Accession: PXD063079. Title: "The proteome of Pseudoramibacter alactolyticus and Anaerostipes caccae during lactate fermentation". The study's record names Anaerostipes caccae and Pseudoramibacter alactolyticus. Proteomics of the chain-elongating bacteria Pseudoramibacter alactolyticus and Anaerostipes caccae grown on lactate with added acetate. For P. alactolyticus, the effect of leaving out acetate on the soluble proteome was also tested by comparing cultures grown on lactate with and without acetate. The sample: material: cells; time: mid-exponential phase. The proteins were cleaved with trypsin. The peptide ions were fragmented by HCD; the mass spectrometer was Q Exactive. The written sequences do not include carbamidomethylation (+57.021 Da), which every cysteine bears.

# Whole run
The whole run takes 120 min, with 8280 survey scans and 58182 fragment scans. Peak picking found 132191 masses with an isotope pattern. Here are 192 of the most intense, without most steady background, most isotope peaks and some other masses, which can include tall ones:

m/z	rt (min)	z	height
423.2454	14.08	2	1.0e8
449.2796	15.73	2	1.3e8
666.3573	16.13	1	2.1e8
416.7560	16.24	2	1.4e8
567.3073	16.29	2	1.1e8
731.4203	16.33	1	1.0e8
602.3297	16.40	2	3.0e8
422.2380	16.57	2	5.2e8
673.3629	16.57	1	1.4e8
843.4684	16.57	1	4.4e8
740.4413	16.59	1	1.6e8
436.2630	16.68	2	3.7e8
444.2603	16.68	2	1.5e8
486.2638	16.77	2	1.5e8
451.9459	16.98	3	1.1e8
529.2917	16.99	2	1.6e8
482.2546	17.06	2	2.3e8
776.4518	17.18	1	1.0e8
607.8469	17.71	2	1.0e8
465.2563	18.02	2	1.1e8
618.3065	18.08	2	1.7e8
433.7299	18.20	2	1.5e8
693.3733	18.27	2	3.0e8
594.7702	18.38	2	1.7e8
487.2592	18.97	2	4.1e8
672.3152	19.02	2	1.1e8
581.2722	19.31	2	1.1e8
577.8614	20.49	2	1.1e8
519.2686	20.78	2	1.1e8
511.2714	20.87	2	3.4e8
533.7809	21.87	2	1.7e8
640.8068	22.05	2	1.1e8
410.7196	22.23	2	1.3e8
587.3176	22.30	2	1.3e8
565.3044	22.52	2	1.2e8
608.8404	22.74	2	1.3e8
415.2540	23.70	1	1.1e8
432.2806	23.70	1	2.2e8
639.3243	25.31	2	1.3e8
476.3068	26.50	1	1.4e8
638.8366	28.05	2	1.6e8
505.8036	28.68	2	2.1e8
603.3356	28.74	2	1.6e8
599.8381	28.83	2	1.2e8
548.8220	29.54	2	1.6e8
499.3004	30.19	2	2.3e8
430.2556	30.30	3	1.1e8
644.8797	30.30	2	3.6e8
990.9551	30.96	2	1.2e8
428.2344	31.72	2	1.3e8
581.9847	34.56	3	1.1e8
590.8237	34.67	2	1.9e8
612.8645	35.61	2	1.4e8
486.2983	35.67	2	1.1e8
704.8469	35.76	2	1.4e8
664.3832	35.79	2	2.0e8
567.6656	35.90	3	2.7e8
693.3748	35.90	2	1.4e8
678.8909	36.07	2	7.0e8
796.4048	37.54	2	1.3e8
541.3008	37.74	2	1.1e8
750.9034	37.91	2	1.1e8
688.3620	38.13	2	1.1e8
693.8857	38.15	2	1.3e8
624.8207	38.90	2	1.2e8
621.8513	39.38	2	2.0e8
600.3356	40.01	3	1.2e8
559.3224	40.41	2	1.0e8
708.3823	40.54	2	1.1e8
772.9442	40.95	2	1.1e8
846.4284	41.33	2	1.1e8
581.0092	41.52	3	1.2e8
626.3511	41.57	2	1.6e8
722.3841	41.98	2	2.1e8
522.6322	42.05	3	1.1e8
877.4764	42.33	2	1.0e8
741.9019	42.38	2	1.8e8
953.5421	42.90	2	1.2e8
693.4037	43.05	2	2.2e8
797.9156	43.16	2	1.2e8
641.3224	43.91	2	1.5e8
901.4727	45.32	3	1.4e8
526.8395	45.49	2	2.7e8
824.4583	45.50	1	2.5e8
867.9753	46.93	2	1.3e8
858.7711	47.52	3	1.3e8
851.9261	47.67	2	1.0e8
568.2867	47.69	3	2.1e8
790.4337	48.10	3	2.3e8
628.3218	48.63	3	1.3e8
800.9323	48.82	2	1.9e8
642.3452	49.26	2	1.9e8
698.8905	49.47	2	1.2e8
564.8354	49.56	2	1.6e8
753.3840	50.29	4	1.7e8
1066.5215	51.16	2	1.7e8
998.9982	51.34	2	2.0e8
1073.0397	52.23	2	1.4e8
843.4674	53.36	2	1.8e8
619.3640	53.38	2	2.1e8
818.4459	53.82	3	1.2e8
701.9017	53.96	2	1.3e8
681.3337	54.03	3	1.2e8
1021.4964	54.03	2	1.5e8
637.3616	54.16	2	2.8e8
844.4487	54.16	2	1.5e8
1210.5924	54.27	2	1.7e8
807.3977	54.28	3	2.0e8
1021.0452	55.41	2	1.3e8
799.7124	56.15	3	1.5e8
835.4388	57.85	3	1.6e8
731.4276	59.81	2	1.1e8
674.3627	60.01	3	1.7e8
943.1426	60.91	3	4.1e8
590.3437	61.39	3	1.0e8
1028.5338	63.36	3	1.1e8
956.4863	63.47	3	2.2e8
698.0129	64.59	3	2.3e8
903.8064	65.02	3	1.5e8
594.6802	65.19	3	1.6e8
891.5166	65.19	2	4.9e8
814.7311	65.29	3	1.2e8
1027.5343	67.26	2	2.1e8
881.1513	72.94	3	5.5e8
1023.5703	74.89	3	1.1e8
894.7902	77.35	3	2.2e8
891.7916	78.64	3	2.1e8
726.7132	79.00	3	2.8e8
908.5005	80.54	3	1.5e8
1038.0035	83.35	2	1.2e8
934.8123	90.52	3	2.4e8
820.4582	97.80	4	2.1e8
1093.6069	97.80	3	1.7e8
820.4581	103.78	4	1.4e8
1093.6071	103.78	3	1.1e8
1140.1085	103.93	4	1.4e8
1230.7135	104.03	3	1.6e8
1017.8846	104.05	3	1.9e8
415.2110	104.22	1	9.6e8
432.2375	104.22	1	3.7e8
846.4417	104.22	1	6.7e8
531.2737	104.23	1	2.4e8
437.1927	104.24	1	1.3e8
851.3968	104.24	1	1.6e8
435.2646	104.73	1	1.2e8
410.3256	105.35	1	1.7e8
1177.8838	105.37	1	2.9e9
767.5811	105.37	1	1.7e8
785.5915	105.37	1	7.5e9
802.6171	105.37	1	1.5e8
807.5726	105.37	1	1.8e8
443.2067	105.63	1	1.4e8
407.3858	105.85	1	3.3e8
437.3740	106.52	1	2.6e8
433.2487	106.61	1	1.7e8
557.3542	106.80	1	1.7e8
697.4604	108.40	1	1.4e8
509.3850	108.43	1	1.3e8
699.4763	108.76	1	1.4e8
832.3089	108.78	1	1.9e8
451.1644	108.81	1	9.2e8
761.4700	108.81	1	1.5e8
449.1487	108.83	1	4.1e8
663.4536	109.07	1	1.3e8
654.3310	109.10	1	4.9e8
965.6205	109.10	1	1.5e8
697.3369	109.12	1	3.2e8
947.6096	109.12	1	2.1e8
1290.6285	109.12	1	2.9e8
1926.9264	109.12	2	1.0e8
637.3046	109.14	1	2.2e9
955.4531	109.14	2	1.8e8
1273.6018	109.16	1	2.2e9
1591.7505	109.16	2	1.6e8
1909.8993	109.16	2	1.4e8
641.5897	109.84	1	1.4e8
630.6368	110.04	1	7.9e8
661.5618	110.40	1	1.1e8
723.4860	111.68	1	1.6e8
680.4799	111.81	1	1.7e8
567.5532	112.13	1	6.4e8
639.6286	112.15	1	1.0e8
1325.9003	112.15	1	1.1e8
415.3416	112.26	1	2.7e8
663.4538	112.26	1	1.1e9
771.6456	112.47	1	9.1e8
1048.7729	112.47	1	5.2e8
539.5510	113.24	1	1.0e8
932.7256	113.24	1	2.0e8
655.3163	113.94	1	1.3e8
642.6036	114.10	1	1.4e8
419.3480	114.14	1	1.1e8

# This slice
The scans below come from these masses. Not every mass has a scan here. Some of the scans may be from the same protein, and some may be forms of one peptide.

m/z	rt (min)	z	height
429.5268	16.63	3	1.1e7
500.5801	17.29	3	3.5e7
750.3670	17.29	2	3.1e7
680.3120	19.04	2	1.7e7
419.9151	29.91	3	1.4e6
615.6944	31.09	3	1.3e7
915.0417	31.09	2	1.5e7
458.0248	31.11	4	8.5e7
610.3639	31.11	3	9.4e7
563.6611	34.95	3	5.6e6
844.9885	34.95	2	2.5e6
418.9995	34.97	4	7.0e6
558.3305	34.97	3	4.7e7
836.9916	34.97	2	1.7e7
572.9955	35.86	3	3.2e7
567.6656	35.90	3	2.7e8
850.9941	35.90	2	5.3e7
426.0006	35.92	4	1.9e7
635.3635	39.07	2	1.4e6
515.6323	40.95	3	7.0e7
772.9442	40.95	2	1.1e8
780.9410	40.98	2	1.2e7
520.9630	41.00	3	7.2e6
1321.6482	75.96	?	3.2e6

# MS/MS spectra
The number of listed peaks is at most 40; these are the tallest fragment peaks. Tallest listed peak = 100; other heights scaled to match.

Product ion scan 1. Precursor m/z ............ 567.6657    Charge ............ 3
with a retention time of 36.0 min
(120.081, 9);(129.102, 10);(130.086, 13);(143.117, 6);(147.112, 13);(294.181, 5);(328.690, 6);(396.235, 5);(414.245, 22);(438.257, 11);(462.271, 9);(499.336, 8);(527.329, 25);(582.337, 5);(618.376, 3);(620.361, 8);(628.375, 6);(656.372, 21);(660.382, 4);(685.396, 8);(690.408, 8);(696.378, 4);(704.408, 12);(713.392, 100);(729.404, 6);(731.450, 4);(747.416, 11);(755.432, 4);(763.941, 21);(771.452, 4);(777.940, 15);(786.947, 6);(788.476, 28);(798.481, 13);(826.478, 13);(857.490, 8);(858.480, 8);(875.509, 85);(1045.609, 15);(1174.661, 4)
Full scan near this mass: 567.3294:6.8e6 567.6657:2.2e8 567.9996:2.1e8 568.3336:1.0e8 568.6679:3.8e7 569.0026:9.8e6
Best match: RGVTLEGISGLRPAFK - 99%
Source protein: Acetyl-CoA acetyltransferase (HMP0721_1667, E6MHW2)
Peak assignments: [(147.112, "y_1+"), (294.181, "y_2+"), (462.271, "y_4+"), (618.376, "y_5+"), (731.450, "y_6+"), (788.476, "y_7+"), (875.509, "y_8+"), (438.257, "y_8++"), (1045.609, "y_10+"), (1174.661, "y_11+"), (414.245, "b_4+"), (527.329, "b_5+"), (656.372, "b_6+"), (328.690, "b_6++"), (713.392, "b_7+"), (826.478, "b_8+"), (620.361, "b_12++"), (704.408, "b_14++"), (777.940, "b_15++"), (129.102, "y_1-H2O+"), (130.086, "y_1-NH3+"), (771.452, "y_7-NH3+"), (857.490, "y_8-H2O+"), (858.480, "y_8-NH3+"), (763.941, "y_15-H2O++"), (396.235, "b_4-H2O+"), (499.336, "a_5+"), (628.375, "a_6+"), (685.396, "a_7+"), (798.481, "a_8+"), (120.081, "Imm-F")]

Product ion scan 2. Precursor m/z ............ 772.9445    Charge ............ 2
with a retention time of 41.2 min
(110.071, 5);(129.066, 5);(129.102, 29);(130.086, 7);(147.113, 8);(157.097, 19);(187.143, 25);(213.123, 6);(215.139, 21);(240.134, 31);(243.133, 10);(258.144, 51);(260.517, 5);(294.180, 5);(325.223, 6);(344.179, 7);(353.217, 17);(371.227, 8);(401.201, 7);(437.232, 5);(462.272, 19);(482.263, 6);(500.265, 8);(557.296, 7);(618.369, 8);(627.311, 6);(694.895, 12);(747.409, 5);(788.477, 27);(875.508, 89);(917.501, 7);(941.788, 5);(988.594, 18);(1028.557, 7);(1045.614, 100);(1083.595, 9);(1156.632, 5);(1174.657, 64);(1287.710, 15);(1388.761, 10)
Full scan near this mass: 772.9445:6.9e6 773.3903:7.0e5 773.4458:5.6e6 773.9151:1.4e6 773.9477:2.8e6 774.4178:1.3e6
Against scan 1, the neutral mass is about 156.10 Da lighter. Shared peaks include scan 1's y_1+, y_2+, y_4+, y_5+, y_7+, y_8+, y_10+ and y_11+. Shifted by that mass: that scan's b_4+ to 258.144 (b_3+ here), b_5+ to 371.227 (b_4+ here), b_6+ to 500.265 (b_5+ here), b_7+ to 557.296 (b_6+ here).
Best match: GVTLEGISGLRPAFK - 99%
Source protein: Acetyl-CoA acetyltransferase (HMP0721_1667, E6MHW2)
Peak assignments: [(147.113, "y_1+"), (294.180, "y_2+"), (462.272, "y_4+"), (618.369, "y_5+"), (788.477, "y_7+"), (875.508, "y_8+"), (988.594, "y_9+"), (1045.614, "y_10+"), (1174.657, "y_11+"), (694.895, "y_13++"), (157.097, "b_2+"), (258.144, "b_3+"), (371.227, "b_4+"), (500.265, "b_5+"), (557.296, "b_6+"), (130.086, "y_1-NH3+"), (1156.632, "y_11-H2O+"), (240.134, "b_3-H2O+"), (353.217, "b_4-H2O+"), (482.263, "b_5-H2O+"), (129.102, "a_2+"), (187.143, "int TL-CO"), (215.139, "int TL"), (243.133, "int LE"), (344.179, "int TLE"), (401.201, "int TLEG")]

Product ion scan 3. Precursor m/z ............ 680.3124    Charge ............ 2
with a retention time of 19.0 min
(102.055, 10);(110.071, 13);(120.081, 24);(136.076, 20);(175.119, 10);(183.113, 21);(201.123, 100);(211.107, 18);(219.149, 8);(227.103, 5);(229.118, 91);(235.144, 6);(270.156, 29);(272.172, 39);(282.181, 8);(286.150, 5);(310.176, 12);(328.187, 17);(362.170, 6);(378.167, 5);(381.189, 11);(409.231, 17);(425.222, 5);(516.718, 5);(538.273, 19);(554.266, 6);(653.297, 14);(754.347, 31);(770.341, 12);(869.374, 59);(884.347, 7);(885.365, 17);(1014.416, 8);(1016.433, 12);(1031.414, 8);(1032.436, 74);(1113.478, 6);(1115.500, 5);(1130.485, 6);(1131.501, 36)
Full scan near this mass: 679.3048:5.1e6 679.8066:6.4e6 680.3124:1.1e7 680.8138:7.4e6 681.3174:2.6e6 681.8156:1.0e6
Best match: unidentified

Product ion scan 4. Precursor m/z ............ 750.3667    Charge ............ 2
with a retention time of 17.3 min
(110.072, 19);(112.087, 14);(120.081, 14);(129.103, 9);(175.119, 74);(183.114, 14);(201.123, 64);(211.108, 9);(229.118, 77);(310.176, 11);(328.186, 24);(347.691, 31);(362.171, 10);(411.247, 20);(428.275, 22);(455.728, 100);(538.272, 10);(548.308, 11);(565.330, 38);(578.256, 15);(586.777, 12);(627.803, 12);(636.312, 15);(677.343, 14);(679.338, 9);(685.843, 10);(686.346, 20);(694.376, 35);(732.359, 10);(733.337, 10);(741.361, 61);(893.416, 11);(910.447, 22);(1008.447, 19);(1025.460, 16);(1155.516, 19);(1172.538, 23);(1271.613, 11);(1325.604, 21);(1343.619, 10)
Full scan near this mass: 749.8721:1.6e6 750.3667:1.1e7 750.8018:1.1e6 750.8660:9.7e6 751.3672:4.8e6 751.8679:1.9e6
Best match: EVVFDTDEHPRR - 99%
Source protein: Acetyl-CoA acetyltransferase (HMP0721_1667, E6MHW2)
Peak assignments: [(175.119, "y_1+"), (428.275, "y_3+"), (565.330, "y_4+"), (694.376, "y_5+"), (910.447, "y_7+"), (455.728, "y_7++"), (1172.538, "y_9+"), (586.777, "y_9++"), (1271.613, "y_10+"), (636.312, "y_10++"), (685.843, "y_11++"), (229.118, "b_2+"), (328.186, "b_3+"), (1325.604, "b_11+"), (411.247, "y_3-NH3+"), (548.308, "y_4-NH3+"), (677.343, "y_5-NH3+"), (893.416, "y_7-NH3+"), (1008.447, "y_8-NH3+"), (1155.516, "y_9-NH3+"), (578.256, "y_9-NH3++"), (627.803, "y_10-NH3++"), (211.108, "b_2-H2O+"), (310.176, "b_3-H2O+"), (201.123, "a_2+"), (741.361, "prec-H2O++"), (362.171, "int VFD"), (110.072, "Imm-H"), (112.087, "Imm-R-NH3"), (120.081, "Imm-F")]

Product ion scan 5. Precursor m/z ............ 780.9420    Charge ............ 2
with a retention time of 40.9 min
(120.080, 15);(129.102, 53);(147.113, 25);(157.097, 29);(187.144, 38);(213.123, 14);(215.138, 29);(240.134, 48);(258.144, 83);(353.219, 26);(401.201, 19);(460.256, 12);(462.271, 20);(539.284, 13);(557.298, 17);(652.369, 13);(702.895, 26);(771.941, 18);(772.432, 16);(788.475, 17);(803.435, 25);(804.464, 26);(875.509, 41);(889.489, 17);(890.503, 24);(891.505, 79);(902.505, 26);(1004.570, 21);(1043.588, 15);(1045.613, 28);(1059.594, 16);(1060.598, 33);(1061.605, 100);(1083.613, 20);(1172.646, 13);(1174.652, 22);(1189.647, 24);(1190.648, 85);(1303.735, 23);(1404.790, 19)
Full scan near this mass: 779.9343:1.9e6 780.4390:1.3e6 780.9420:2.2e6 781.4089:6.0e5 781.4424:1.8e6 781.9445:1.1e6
Relative to scan 2, the neutral mass is about 16.00 Da heavier. Shared peaks include scan 2's b_2+, b_3+, b_6+ and y_1+. Moved by the same mass, divided by the ion's charge: scan 2's y_7+ to 804.464, y_8+ to 891.505, y_10+ to 1061.605, y_11+ to 1190.648, y_13++ to 702.895.
Best match: GVTLEGISGLRP(ox)AFK - 65% or other - 35%
Source protein: Acetyl-CoA acetyltransferase (HMP0721_1667, E6MHW2), if the peptide is right
Peak assignments: [(147.113, "y_1+"), (804.464, "y_7+"), (891.505, "y_8+"), (1061.605, "y_10+"), (1190.648, "y_11+"), (1303.735, "y_12+"), (652.369, "y_12++"), (1404.790, "y_13+"), (702.895, "y_13++"), (157.097, "b_2+"), (258.144, "b_3+"), (557.298, "b_6+"), (1083.613, "b_11+"), (460.256, "y_4-H2O+"), (1043.588, "y_10-H2O+"), (1172.646, "y_11-H2O+"), (240.134, "b_3-H2O+"), (353.219, "b_4-H2O+"), (539.284, "b_6-H2O+"), (129.102, "a_2+"), (771.941, "prec-H2O++"), (772.432, "prec-NH3++"), (187.144, "int TL-CO"), (215.138, "int TL"), (401.201, "int TLEG"), (120.080, "Imm-F")]

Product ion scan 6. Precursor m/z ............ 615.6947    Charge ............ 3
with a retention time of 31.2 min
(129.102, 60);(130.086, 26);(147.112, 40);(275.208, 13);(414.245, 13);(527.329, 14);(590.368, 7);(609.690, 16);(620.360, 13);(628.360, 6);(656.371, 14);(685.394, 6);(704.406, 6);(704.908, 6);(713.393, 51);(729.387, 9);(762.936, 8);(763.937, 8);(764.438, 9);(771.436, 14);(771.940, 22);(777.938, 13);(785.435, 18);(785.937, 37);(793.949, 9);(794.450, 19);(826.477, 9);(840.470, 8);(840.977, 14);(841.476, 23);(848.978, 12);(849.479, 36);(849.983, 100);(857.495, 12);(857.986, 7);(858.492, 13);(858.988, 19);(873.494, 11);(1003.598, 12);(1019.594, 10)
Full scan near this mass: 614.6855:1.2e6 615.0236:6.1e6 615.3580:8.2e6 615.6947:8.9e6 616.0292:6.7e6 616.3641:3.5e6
Best match: RGVTLEGISGLRP(ox)AFKK - 35% or other - 65%
Source protein: Acetyl-CoA acetyltransferase (HMP0721_1667, E6MHW2), if the peptide is right
Peak assignments: [(147.112, "y_1+"), (275.208, "y_2+"), (1019.594, "y_9+"), (414.245, "b_4+"), (527.329, "b_5+"), (656.371, "b_6+"), (713.393, "b_7+"), (826.477, "b_8+"), (620.360, "b_12++"), (785.937, "b_15++"), (849.983, "b_16++"), (129.102, "y_1-H2O+"), (130.086, "y_1-NH3+"), (840.977, "b_16-H2O++"), (841.476, "b_16-NH3++"), (685.394, "a_7+"), (609.690, "prec-H2O+++")]

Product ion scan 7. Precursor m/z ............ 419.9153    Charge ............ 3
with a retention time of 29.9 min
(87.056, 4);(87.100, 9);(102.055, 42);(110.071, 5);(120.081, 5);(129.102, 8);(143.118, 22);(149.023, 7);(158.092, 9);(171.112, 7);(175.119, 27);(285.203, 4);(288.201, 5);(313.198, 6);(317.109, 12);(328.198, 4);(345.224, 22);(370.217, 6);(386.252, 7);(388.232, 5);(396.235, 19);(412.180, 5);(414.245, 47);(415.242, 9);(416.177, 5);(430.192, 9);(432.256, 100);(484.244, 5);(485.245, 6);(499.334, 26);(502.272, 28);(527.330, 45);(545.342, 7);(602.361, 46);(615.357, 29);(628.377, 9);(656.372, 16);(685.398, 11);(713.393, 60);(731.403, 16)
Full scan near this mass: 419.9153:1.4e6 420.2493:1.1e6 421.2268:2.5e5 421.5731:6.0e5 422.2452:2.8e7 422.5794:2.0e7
Relative to scan 1, this peptide measures about 443.25 Da lighter. Shared peaks include that scan's b_4+, b_5+, b_6+ and b_7+. Shifted by that mass: scan 1's y_5+ to 175.119 (y_1+ here), y_6+ to 288.201 (y_2+ here), y_7+ to 345.224 (y_3+ here), y_8+ to 432.256 (y_4+ here), y_10+ to 602.361 (y_6+ here).
Best match: RGVTLEGISGLR - 99%
Source protein: Acetyl-CoA acetyltransferase (HMP0721_1667, E6MHW2)
Peak assignments: [(175.119, "y_1+"), (288.201, "y_2+"), (345.224, "y_3+"), (432.256, "y_4+"), (545.342, "y_5+"), (602.361, "y_6+"), (731.403, "y_7+"), (313.198, "b_3+"), (414.245, "b_4+"), (527.330, "b_5+"), (656.372, "b_6+"), (713.393, "b_7+"), (158.092, "y_1-NH3+"), (328.198, "y_3-NH3+"), (396.235, "b_4-H2O+"), (285.203, "a_3+"), (386.252, "a_4+"), (499.334, "a_5+"), (628.377, "a_6+"), (685.398, "a_7+"), (143.118, "int GI-CO"), (171.112, "int GI"), (102.055, "Imm-E")]

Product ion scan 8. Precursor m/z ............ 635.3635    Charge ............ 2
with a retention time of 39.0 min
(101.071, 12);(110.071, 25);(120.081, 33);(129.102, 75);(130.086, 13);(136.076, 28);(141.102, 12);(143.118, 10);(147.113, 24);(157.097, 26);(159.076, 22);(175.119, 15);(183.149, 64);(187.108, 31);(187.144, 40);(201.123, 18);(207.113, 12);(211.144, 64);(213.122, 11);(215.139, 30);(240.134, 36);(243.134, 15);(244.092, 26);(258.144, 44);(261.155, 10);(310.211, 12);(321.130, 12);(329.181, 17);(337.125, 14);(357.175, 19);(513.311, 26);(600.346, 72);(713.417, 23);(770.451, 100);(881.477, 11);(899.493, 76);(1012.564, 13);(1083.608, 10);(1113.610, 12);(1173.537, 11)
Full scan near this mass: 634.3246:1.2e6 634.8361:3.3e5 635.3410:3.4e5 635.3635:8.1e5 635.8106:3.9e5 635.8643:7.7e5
Relative to scan 2, this peptide measures about 275.16 Da lighter. Recurring here: scan 2's b_2+ and b_3+. Shifted by that mass: scan 2's y_4+ to 187.108 (y_2+ here), y_7+ to 513.311 (y_5+ here), y_8+ to 600.346 (y_6+ here), y_9+ to 713.417 (y_7+ here), y_10+ to 770.451 (y_8+ here).
Best match: GVTLEGISGLRPA - 99%
Source protein: Acetyl-CoA acetyltransferase (HMP0721_1667, E6MHW2)
Peak assignments: [(187.108, "y_2+"), (513.311, "y_5+"), (600.346, "y_6+"), (713.417, "y_7+"), (770.451, "y_8+"), (899.493, "y_9+"), (1012.564, "y_10+"), (1113.610, "y_11+"), (157.097, "b_2+"), (258.144, "b_3+"), (1083.608, "b_11+"), (881.477, "y_9-H2O+"), (240.134, "b_3-H2O+"), (129.102, "a_2+"), (187.144, "int TL-CO"), (201.123, "int VT"), (215.139, "int TL"), (243.134, "int LE")]

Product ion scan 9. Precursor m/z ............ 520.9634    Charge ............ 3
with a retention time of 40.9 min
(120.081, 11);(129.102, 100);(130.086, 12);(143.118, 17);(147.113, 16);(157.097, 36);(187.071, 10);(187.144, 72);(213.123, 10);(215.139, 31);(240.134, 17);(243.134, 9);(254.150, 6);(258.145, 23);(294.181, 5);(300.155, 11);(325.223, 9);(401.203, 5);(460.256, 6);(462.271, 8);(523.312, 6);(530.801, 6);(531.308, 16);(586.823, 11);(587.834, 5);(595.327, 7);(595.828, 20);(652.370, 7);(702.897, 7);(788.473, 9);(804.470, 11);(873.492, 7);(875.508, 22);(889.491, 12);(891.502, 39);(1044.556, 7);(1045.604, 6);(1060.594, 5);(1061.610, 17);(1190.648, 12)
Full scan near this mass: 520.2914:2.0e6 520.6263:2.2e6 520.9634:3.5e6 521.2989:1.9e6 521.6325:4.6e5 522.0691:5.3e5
Best match: GVTLEGISGLRP(ox)AFK - 50% or other - 50%
Source protein: Acetyl-CoA acetyltransferase (HMP0721_1667, E6MHW2), if the peptide is right
Peak assignments: [(147.113, "y_1+"), (294.181, "y_2+"), (804.470, "y_7+"), (891.502, "y_8+"), (1061.610, "y_10+"), (531.308, "y_10++"), (1190.648, "y_11+"), (595.828, "y_11++"), (652.370, "y_12++"), (702.897, "y_13++"), (157.097, "b_2+"), (258.145, "b_3+"), (130.086, "y_1-NH3+"), (460.256, "y_4-H2O+"), (873.492, "y_8-H2O+"), (586.823, "y_11-H2O++"), (240.134, "b_3-H2O+"), (129.102, "a_2+"), (187.071, "int EG"), (187.144, "int TL-CO"), (215.139, "int TL"), (243.134, "int LE"), (300.155, "int LEG"), (401.203, "int TLEG"), (120.081, "Imm-F")]

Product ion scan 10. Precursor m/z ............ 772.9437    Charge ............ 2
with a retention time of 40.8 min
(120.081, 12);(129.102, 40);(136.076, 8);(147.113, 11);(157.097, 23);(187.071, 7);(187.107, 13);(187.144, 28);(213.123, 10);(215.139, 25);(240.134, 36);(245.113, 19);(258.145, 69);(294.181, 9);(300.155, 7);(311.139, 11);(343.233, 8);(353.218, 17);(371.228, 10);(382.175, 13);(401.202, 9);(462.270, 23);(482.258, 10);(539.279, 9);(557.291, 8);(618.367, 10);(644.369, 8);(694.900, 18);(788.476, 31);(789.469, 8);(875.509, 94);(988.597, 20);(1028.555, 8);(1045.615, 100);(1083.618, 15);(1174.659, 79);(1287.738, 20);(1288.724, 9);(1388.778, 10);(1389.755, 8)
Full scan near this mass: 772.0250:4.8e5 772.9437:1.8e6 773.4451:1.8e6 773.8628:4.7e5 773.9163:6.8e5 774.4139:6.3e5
Same precursor as scan 2 and at about the same time. Recurring here: that scan's y_4+, y_5+, y_7+, y_8+, y_9+, y_10+, y_11+ and y_13++.
Best match: GVTLEGISGLRPAFK - 99%
Source protein: Acetyl-CoA acetyltransferase (HMP0721_1667, E6MHW2)
Peak assignments: [(147.113, "y_1+"), (294.181, "y_2+"), (462.270, "y_4+"), (618.367, "y_5+"), (788.476, "y_7+"), (875.509, "y_8+"), (988.597, "y_9+"), (1045.615, "y_10+"), (1174.659, "y_11+"), (1287.738, "y_12+"), (644.369, "y_12++"), (1388.778, "y_13+"), (694.900, "y_13++"), (157.097, "b_2+"), (258.145, "b_3+"), (371.228, "b_4+"), (557.291, "b_6+"), (1083.618, "b_11+"), (240.134, "b_3-H2O+"), (353.218, "b_4-H2O+"), (482.258, "b_5-H2O+"), (539.279, "b_6-H2O+"), (129.102, "a_2+"), (343.233, "a_4+"), (187.071, "int EG"), (187.144, "int TL-CO"), (215.139, "int TL"), (300.155, "int LEG"), (401.202, "int TLEG"), (120.081, "Imm-F")]

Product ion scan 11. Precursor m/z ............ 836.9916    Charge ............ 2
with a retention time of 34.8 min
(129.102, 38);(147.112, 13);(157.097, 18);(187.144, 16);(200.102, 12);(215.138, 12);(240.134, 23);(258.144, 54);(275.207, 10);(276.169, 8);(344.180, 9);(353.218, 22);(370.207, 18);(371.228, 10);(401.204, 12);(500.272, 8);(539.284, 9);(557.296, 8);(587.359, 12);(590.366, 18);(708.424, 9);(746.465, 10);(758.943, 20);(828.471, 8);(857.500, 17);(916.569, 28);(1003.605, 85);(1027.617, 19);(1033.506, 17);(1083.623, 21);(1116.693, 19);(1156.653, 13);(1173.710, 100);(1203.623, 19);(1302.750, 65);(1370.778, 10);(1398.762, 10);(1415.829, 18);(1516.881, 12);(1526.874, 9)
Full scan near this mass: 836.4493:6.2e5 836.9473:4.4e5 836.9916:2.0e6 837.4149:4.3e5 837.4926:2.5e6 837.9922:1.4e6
Compared with scan 2, the neutral mass is about 128.09 Da heavier. Recurring here: scan 2's b_2+, b_3+, b_4+, b_5+, b_6+ and y_1+. Moved by the same mass: scan 2's y_4+ to 590.366 (y_5+ here), y_5+ to 746.465 (y_6+ here), y_7+ to 916.569 (y_8+ here), y_8+ to 1003.605 (y_9+ here), y_9+ to 1116.693 (y_10+ here).
Best match: GVTLEGISGLRPAFKK - 99%
Source protein: Acetyl-CoA acetyltransferase (HMP0721_1667, E6MHW2)
Peak assignments: [(147.112, "y_1+"), (275.207, "y_2+"), (590.366, "y_5+"), (746.465, "y_6+"), (916.569, "y_8+"), (1003.605, "y_9+"), (1116.693, "y_10+"), (1173.710, "y_11+"), (587.359, "y_11++"), (1302.750, "y_12+"), (1415.829, "y_13+"), (708.424, "y_13++"), (1516.881, "y_14+"), (758.943, "y_14++"), (157.097, "b_2+"), (258.144, "b_3+"), (371.228, "b_4+"), (500.272, "b_5+"), (557.296, "b_6+"), (1083.623, "b_11+"), (1398.762, "b_14+"), (1526.874, "b_15+"), (240.134, "b_3-H2O+"), (353.218, "b_4-H2O+"), (539.284, "b_6-H2O+"), (129.102, "a_2+"), (1370.778, "a_14+"), (828.471, "prec-NH3++"), (187.144, "int TL-CO"), (215.138, "int TL"), (276.169, "int FK"), (344.180, "int TLE"), (401.204, "int TLEG")]

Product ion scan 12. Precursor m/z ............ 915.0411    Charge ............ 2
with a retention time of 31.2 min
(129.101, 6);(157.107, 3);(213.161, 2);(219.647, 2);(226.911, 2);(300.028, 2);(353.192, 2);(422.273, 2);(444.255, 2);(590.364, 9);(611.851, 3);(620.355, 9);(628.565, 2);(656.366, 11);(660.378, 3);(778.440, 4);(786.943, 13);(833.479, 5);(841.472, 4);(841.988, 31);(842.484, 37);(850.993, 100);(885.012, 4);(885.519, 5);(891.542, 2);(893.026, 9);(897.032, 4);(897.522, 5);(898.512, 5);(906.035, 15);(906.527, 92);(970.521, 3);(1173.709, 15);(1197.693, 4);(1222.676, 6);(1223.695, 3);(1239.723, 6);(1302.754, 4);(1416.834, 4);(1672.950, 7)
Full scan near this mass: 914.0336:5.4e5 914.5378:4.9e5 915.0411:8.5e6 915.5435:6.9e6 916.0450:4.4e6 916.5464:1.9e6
Against scan 1, this peptide measures about 128.09 Da heavier. The peaks in common include that scan's b_6+ and b_12++. Moved by the same mass, divided by the ion's charge: that scan's b_15++ to 841.988 (b_16++ here), y_2+ to 422.273 (y_3+ here), y_4+ to 590.364 (y_5+ here), y_10+ to 1173.709 (y_11+ here), y_11+ to 1302.754 (y_12+ here).
Best match: RGVTLEGISGLRPAFKK - 90%
Source protein: Acetyl-CoA acetyltransferase (HMP0721_1667, E6MHW2)
Peak assignments: [(422.273, "y_3+"), (590.364, "y_5+"), (1173.709, "y_11+"), (1302.754, "y_12+"), (1672.950, "y_16+"), (656.366, "b_6+"), (970.521, "b_10+"), (1239.723, "b_12+"), (620.355, "b_12++"), (841.988, "b_16++"), (129.101, "y_1-H2O+"), (1222.676, "b_12-NH3+"), (611.851, "b_12-NH3++"), (660.378, "b_13-NH3++"), (833.479, "b_16-NH3++"), (906.035, "prec-H2O++"), (906.527, "prec-NH3++"), (444.255, "int PAFK"), (842.484, "b_16++ iso1")]

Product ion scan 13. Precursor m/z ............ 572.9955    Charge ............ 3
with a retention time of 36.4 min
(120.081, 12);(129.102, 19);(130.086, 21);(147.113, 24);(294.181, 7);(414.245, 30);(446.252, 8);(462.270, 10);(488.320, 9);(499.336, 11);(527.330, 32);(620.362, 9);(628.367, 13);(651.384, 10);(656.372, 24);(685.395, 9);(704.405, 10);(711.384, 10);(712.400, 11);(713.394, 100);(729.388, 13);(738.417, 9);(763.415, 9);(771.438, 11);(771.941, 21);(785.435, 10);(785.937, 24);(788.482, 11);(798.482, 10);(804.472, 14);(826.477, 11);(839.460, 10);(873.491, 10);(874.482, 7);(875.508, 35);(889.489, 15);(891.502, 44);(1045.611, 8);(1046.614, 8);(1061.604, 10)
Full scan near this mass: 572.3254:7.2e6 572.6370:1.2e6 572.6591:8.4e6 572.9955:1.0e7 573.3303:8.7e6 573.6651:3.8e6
Compared with scan 1, the neutral mass is about 15.99 Da heavier. The peaks in common include scan 1's b_4+, b_5+, b_6+, b_7+, b_8+, b_12++, y_1+ and y_2+. Shifted by that mass, divided by the ion's charge: that scan's b_14++ to 712.400, b_15++ to 785.937, y_7+ to 804.472, y_8+ to 891.502, y_8++ to 446.252.
Best match: RGVTLEGISGLRP(ox)AFK - 55% or other - 45%
Source protein: Acetyl-CoA acetyltransferase (HMP0721_1667, E6MHW2), if the peptide is right
Peak assignments: [(147.113, "y_1+"), (294.181, "y_2+"), (804.472, "y_7+"), (891.502, "y_8+"), (446.252, "y_8++"), (1061.604, "y_10+"), (414.245, "b_4+"), (527.330, "b_5+"), (656.372, "b_6+"), (713.394, "b_7+"), (826.477, "b_8+"), (620.362, "b_12++"), (712.400, "b_14++"), (785.937, "b_15++"), (129.102, "y_1-H2O+"), (130.086, "y_1-NH3+"), (873.491, "y_8-H2O+"), (874.482, "y_8-NH3+"), (771.941, "y_15-H2O++"), (499.336, "a_5+"), (685.395, "a_7+"), (798.482, "a_8+"), (120.081, "Imm-F")]

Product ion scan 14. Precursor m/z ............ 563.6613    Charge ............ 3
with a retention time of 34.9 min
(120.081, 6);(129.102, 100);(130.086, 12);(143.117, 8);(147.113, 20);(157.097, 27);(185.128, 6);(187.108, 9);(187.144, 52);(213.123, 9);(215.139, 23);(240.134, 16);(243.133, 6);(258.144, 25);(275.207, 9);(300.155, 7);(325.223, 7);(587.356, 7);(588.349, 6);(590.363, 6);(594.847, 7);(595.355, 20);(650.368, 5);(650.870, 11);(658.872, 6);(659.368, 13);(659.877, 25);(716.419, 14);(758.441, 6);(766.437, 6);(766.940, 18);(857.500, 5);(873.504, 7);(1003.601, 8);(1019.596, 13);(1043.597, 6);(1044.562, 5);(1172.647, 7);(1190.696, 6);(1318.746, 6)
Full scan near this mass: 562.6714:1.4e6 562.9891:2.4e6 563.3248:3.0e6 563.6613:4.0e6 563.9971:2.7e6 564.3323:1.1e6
Best match: unidentified

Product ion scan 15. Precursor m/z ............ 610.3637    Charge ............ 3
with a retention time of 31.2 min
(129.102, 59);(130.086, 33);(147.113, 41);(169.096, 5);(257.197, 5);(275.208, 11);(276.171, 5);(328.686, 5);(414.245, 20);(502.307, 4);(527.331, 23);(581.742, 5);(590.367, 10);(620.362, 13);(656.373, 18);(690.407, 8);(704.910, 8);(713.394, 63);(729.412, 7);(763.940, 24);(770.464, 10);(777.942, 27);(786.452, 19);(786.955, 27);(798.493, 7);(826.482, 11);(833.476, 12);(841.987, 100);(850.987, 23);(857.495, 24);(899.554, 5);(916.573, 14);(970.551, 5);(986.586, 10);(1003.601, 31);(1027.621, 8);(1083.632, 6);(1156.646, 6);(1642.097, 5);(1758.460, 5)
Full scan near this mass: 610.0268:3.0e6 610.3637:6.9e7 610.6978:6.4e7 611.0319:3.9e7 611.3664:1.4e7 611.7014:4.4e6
Same neutral mass as scan 12, at another charge and at about the same time. The peaks in common include scan 12's b_6+, b_12++, b_16++ and y_5+.
Best match: RGVTLEGISGLRPAFKK - 99%
Source protein: Acetyl-CoA acetyltransferase (HMP0721_1667, E6MHW2)
Peak assignments: [(147.113, "y_1+"), (275.208, "y_2+"), (590.367, "y_5+"), (916.573, "y_8+"), (1003.601, "y_9+"), (502.307, "y_9++"), (414.245, "b_4+"), (527.331, "b_5+"), (656.373, "b_6+"), (713.394, "b_7+"), (826.482, "b_8+"), (620.362, "b_12++"), (777.942, "b_15++"), (841.987, "b_16++"), (129.102, "y_1-H2O+"), (130.086, "y_1-NH3+"), (257.197, "y_2-H2O+"), (899.554, "y_8-NH3+"), (986.586, "y_9-NH3+"), (833.476, "b_16-NH3++"), (169.096, "int PA"), (276.171, "int FK")]

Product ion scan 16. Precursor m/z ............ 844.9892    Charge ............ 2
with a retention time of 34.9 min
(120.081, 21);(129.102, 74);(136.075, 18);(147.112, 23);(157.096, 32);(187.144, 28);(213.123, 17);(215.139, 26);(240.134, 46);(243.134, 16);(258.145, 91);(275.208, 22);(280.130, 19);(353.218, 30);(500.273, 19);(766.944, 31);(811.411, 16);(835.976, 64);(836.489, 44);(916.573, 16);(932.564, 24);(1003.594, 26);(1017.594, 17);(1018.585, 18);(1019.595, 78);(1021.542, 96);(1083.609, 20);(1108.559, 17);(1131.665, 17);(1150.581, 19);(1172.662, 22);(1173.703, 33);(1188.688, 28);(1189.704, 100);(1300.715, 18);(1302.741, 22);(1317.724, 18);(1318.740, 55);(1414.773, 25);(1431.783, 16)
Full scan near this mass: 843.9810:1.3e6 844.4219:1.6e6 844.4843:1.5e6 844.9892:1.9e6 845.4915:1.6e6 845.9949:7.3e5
Compared with scan 11, this peptide measures about 16.00 Da heavier. Shared peaks include scan 11's b_2+, b_3+, b_5+, b_11+, y_1+ and y_2+. Moved by the same mass: scan 11's b_14+ to 1414.773, y_8+ to 932.564, y_9+ to 1019.595, y_11+ to 1189.704, y_12+ to 1318.740.
Best match: GVTLEGISGLRP(ox)AFKK - 70% or other - 30%
Source protein: Acetyl-CoA acetyltransferase (HMP0721_1667, E6MHW2), if the peptide is right
Peak assignments: [(147.112, "y_1+"), (275.208, "y_2+"), (932.564, "y_8+"), (1019.595, "y_9+"), (1189.704, "y_11+"), (1318.740, "y_12+"), (766.944, "y_14++"), (157.096, "b_2+"), (258.145, "b_3+"), (500.273, "b_5+"), (1083.609, "b_11+"), (1414.773, "b_14+"), (1172.662, "y_11-NH3+"), (1300.715, "y_12-H2O+"), (240.134, "b_3-H2O+"), (353.218, "b_4-H2O+"), (129.102, "a_2+"), (835.976, "prec-H2O++"), (187.144, "int TL-CO"), (215.139, "int TL"), (243.134, "int LE"), (120.081, "Imm-F")]

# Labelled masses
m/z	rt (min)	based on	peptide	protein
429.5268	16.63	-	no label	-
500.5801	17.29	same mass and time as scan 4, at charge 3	EVVFDTDEHPRR	Acetyl-CoA acetyltransferase (E6MHW2)
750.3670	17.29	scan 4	EVVFDTDEHPRR	Acetyl-CoA acetyltransferase (E6MHW2)
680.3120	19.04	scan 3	no label	-
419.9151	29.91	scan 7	RGVTLEGISGLR	Acetyl-CoA acetyltransferase (E6MHW2)
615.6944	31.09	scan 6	RGVTLEGISGLRP(ox)AFKK (only a guess)	Acetyl-CoA acetyltransferase (E6MHW2), if the peptide is right
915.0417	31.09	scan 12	RGVTLEGISGLRPAFKK	Acetyl-CoA acetyltransferase (E6MHW2)
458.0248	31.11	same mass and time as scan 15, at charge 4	RGVTLEGISGLRPAFKK	Acetyl-CoA acetyltransferase (E6MHW2)
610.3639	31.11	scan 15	RGVTLEGISGLRPAFKK	Acetyl-CoA acetyltransferase (E6MHW2)
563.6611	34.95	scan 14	no label	-
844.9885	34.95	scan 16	GVTLEGISGLRP(ox)AFKK (uncertain)	Acetyl-CoA acetyltransferase (E6MHW2), if the peptide is right
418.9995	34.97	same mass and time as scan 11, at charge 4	GVTLEGISGLRPAFKK	Acetyl-CoA acetyltransferase (E6MHW2)
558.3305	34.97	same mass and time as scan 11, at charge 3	GVTLEGISGLRPAFKK	Acetyl-CoA acetyltransferase (E6MHW2)
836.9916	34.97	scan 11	GVTLEGISGLRPAFKK	Acetyl-CoA acetyltransferase (E6MHW2)
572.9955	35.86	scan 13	RGVTLEGISGLRP(ox)AFK (uncertain)	Acetyl-CoA acetyltransferase (E6MHW2), if the peptide is right
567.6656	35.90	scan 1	RGVTLEGISGLRPAFK	Acetyl-CoA acetyltransferase (E6MHW2)
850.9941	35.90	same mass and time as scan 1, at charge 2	RGVTLEGISGLRPAFK	Acetyl-CoA acetyltransferase (E6MHW2)
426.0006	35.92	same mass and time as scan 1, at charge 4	RGVTLEGISGLRPAFK	Acetyl-CoA acetyltransferase (E6MHW2)
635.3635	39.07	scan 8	GVTLEGISGLRPA	Acetyl-CoA acetyltransferase (E6MHW2)
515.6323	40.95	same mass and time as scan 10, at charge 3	GVTLEGISGLRPAFK	Acetyl-CoA acetyltransferase (E6MHW2)
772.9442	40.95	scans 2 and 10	GVTLEGISGLRPAFK	Acetyl-CoA acetyltransferase (E6MHW2)
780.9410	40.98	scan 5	GVTLEGISGLRP(ox)AFK (uncertain)	Acetyl-CoA acetyltransferase (E6MHW2), if the peptide is right
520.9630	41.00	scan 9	GVTLEGISGLRP(ox)AFK (only a guess)	Acetyl-CoA acetyltransferase (E6MHW2), if the peptide is right
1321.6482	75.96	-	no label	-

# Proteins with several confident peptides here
- Scans 1, 2, 4, 7, 8, 10, 11, 12 and 15: 7 peptides of Acetyl-CoA acetyltransferase (HMP0721_1667, E6MHW2). These scans cover residues 216-243 of its 399 residues. Scans 5, 6, 9, 13 and 16 may belong here too.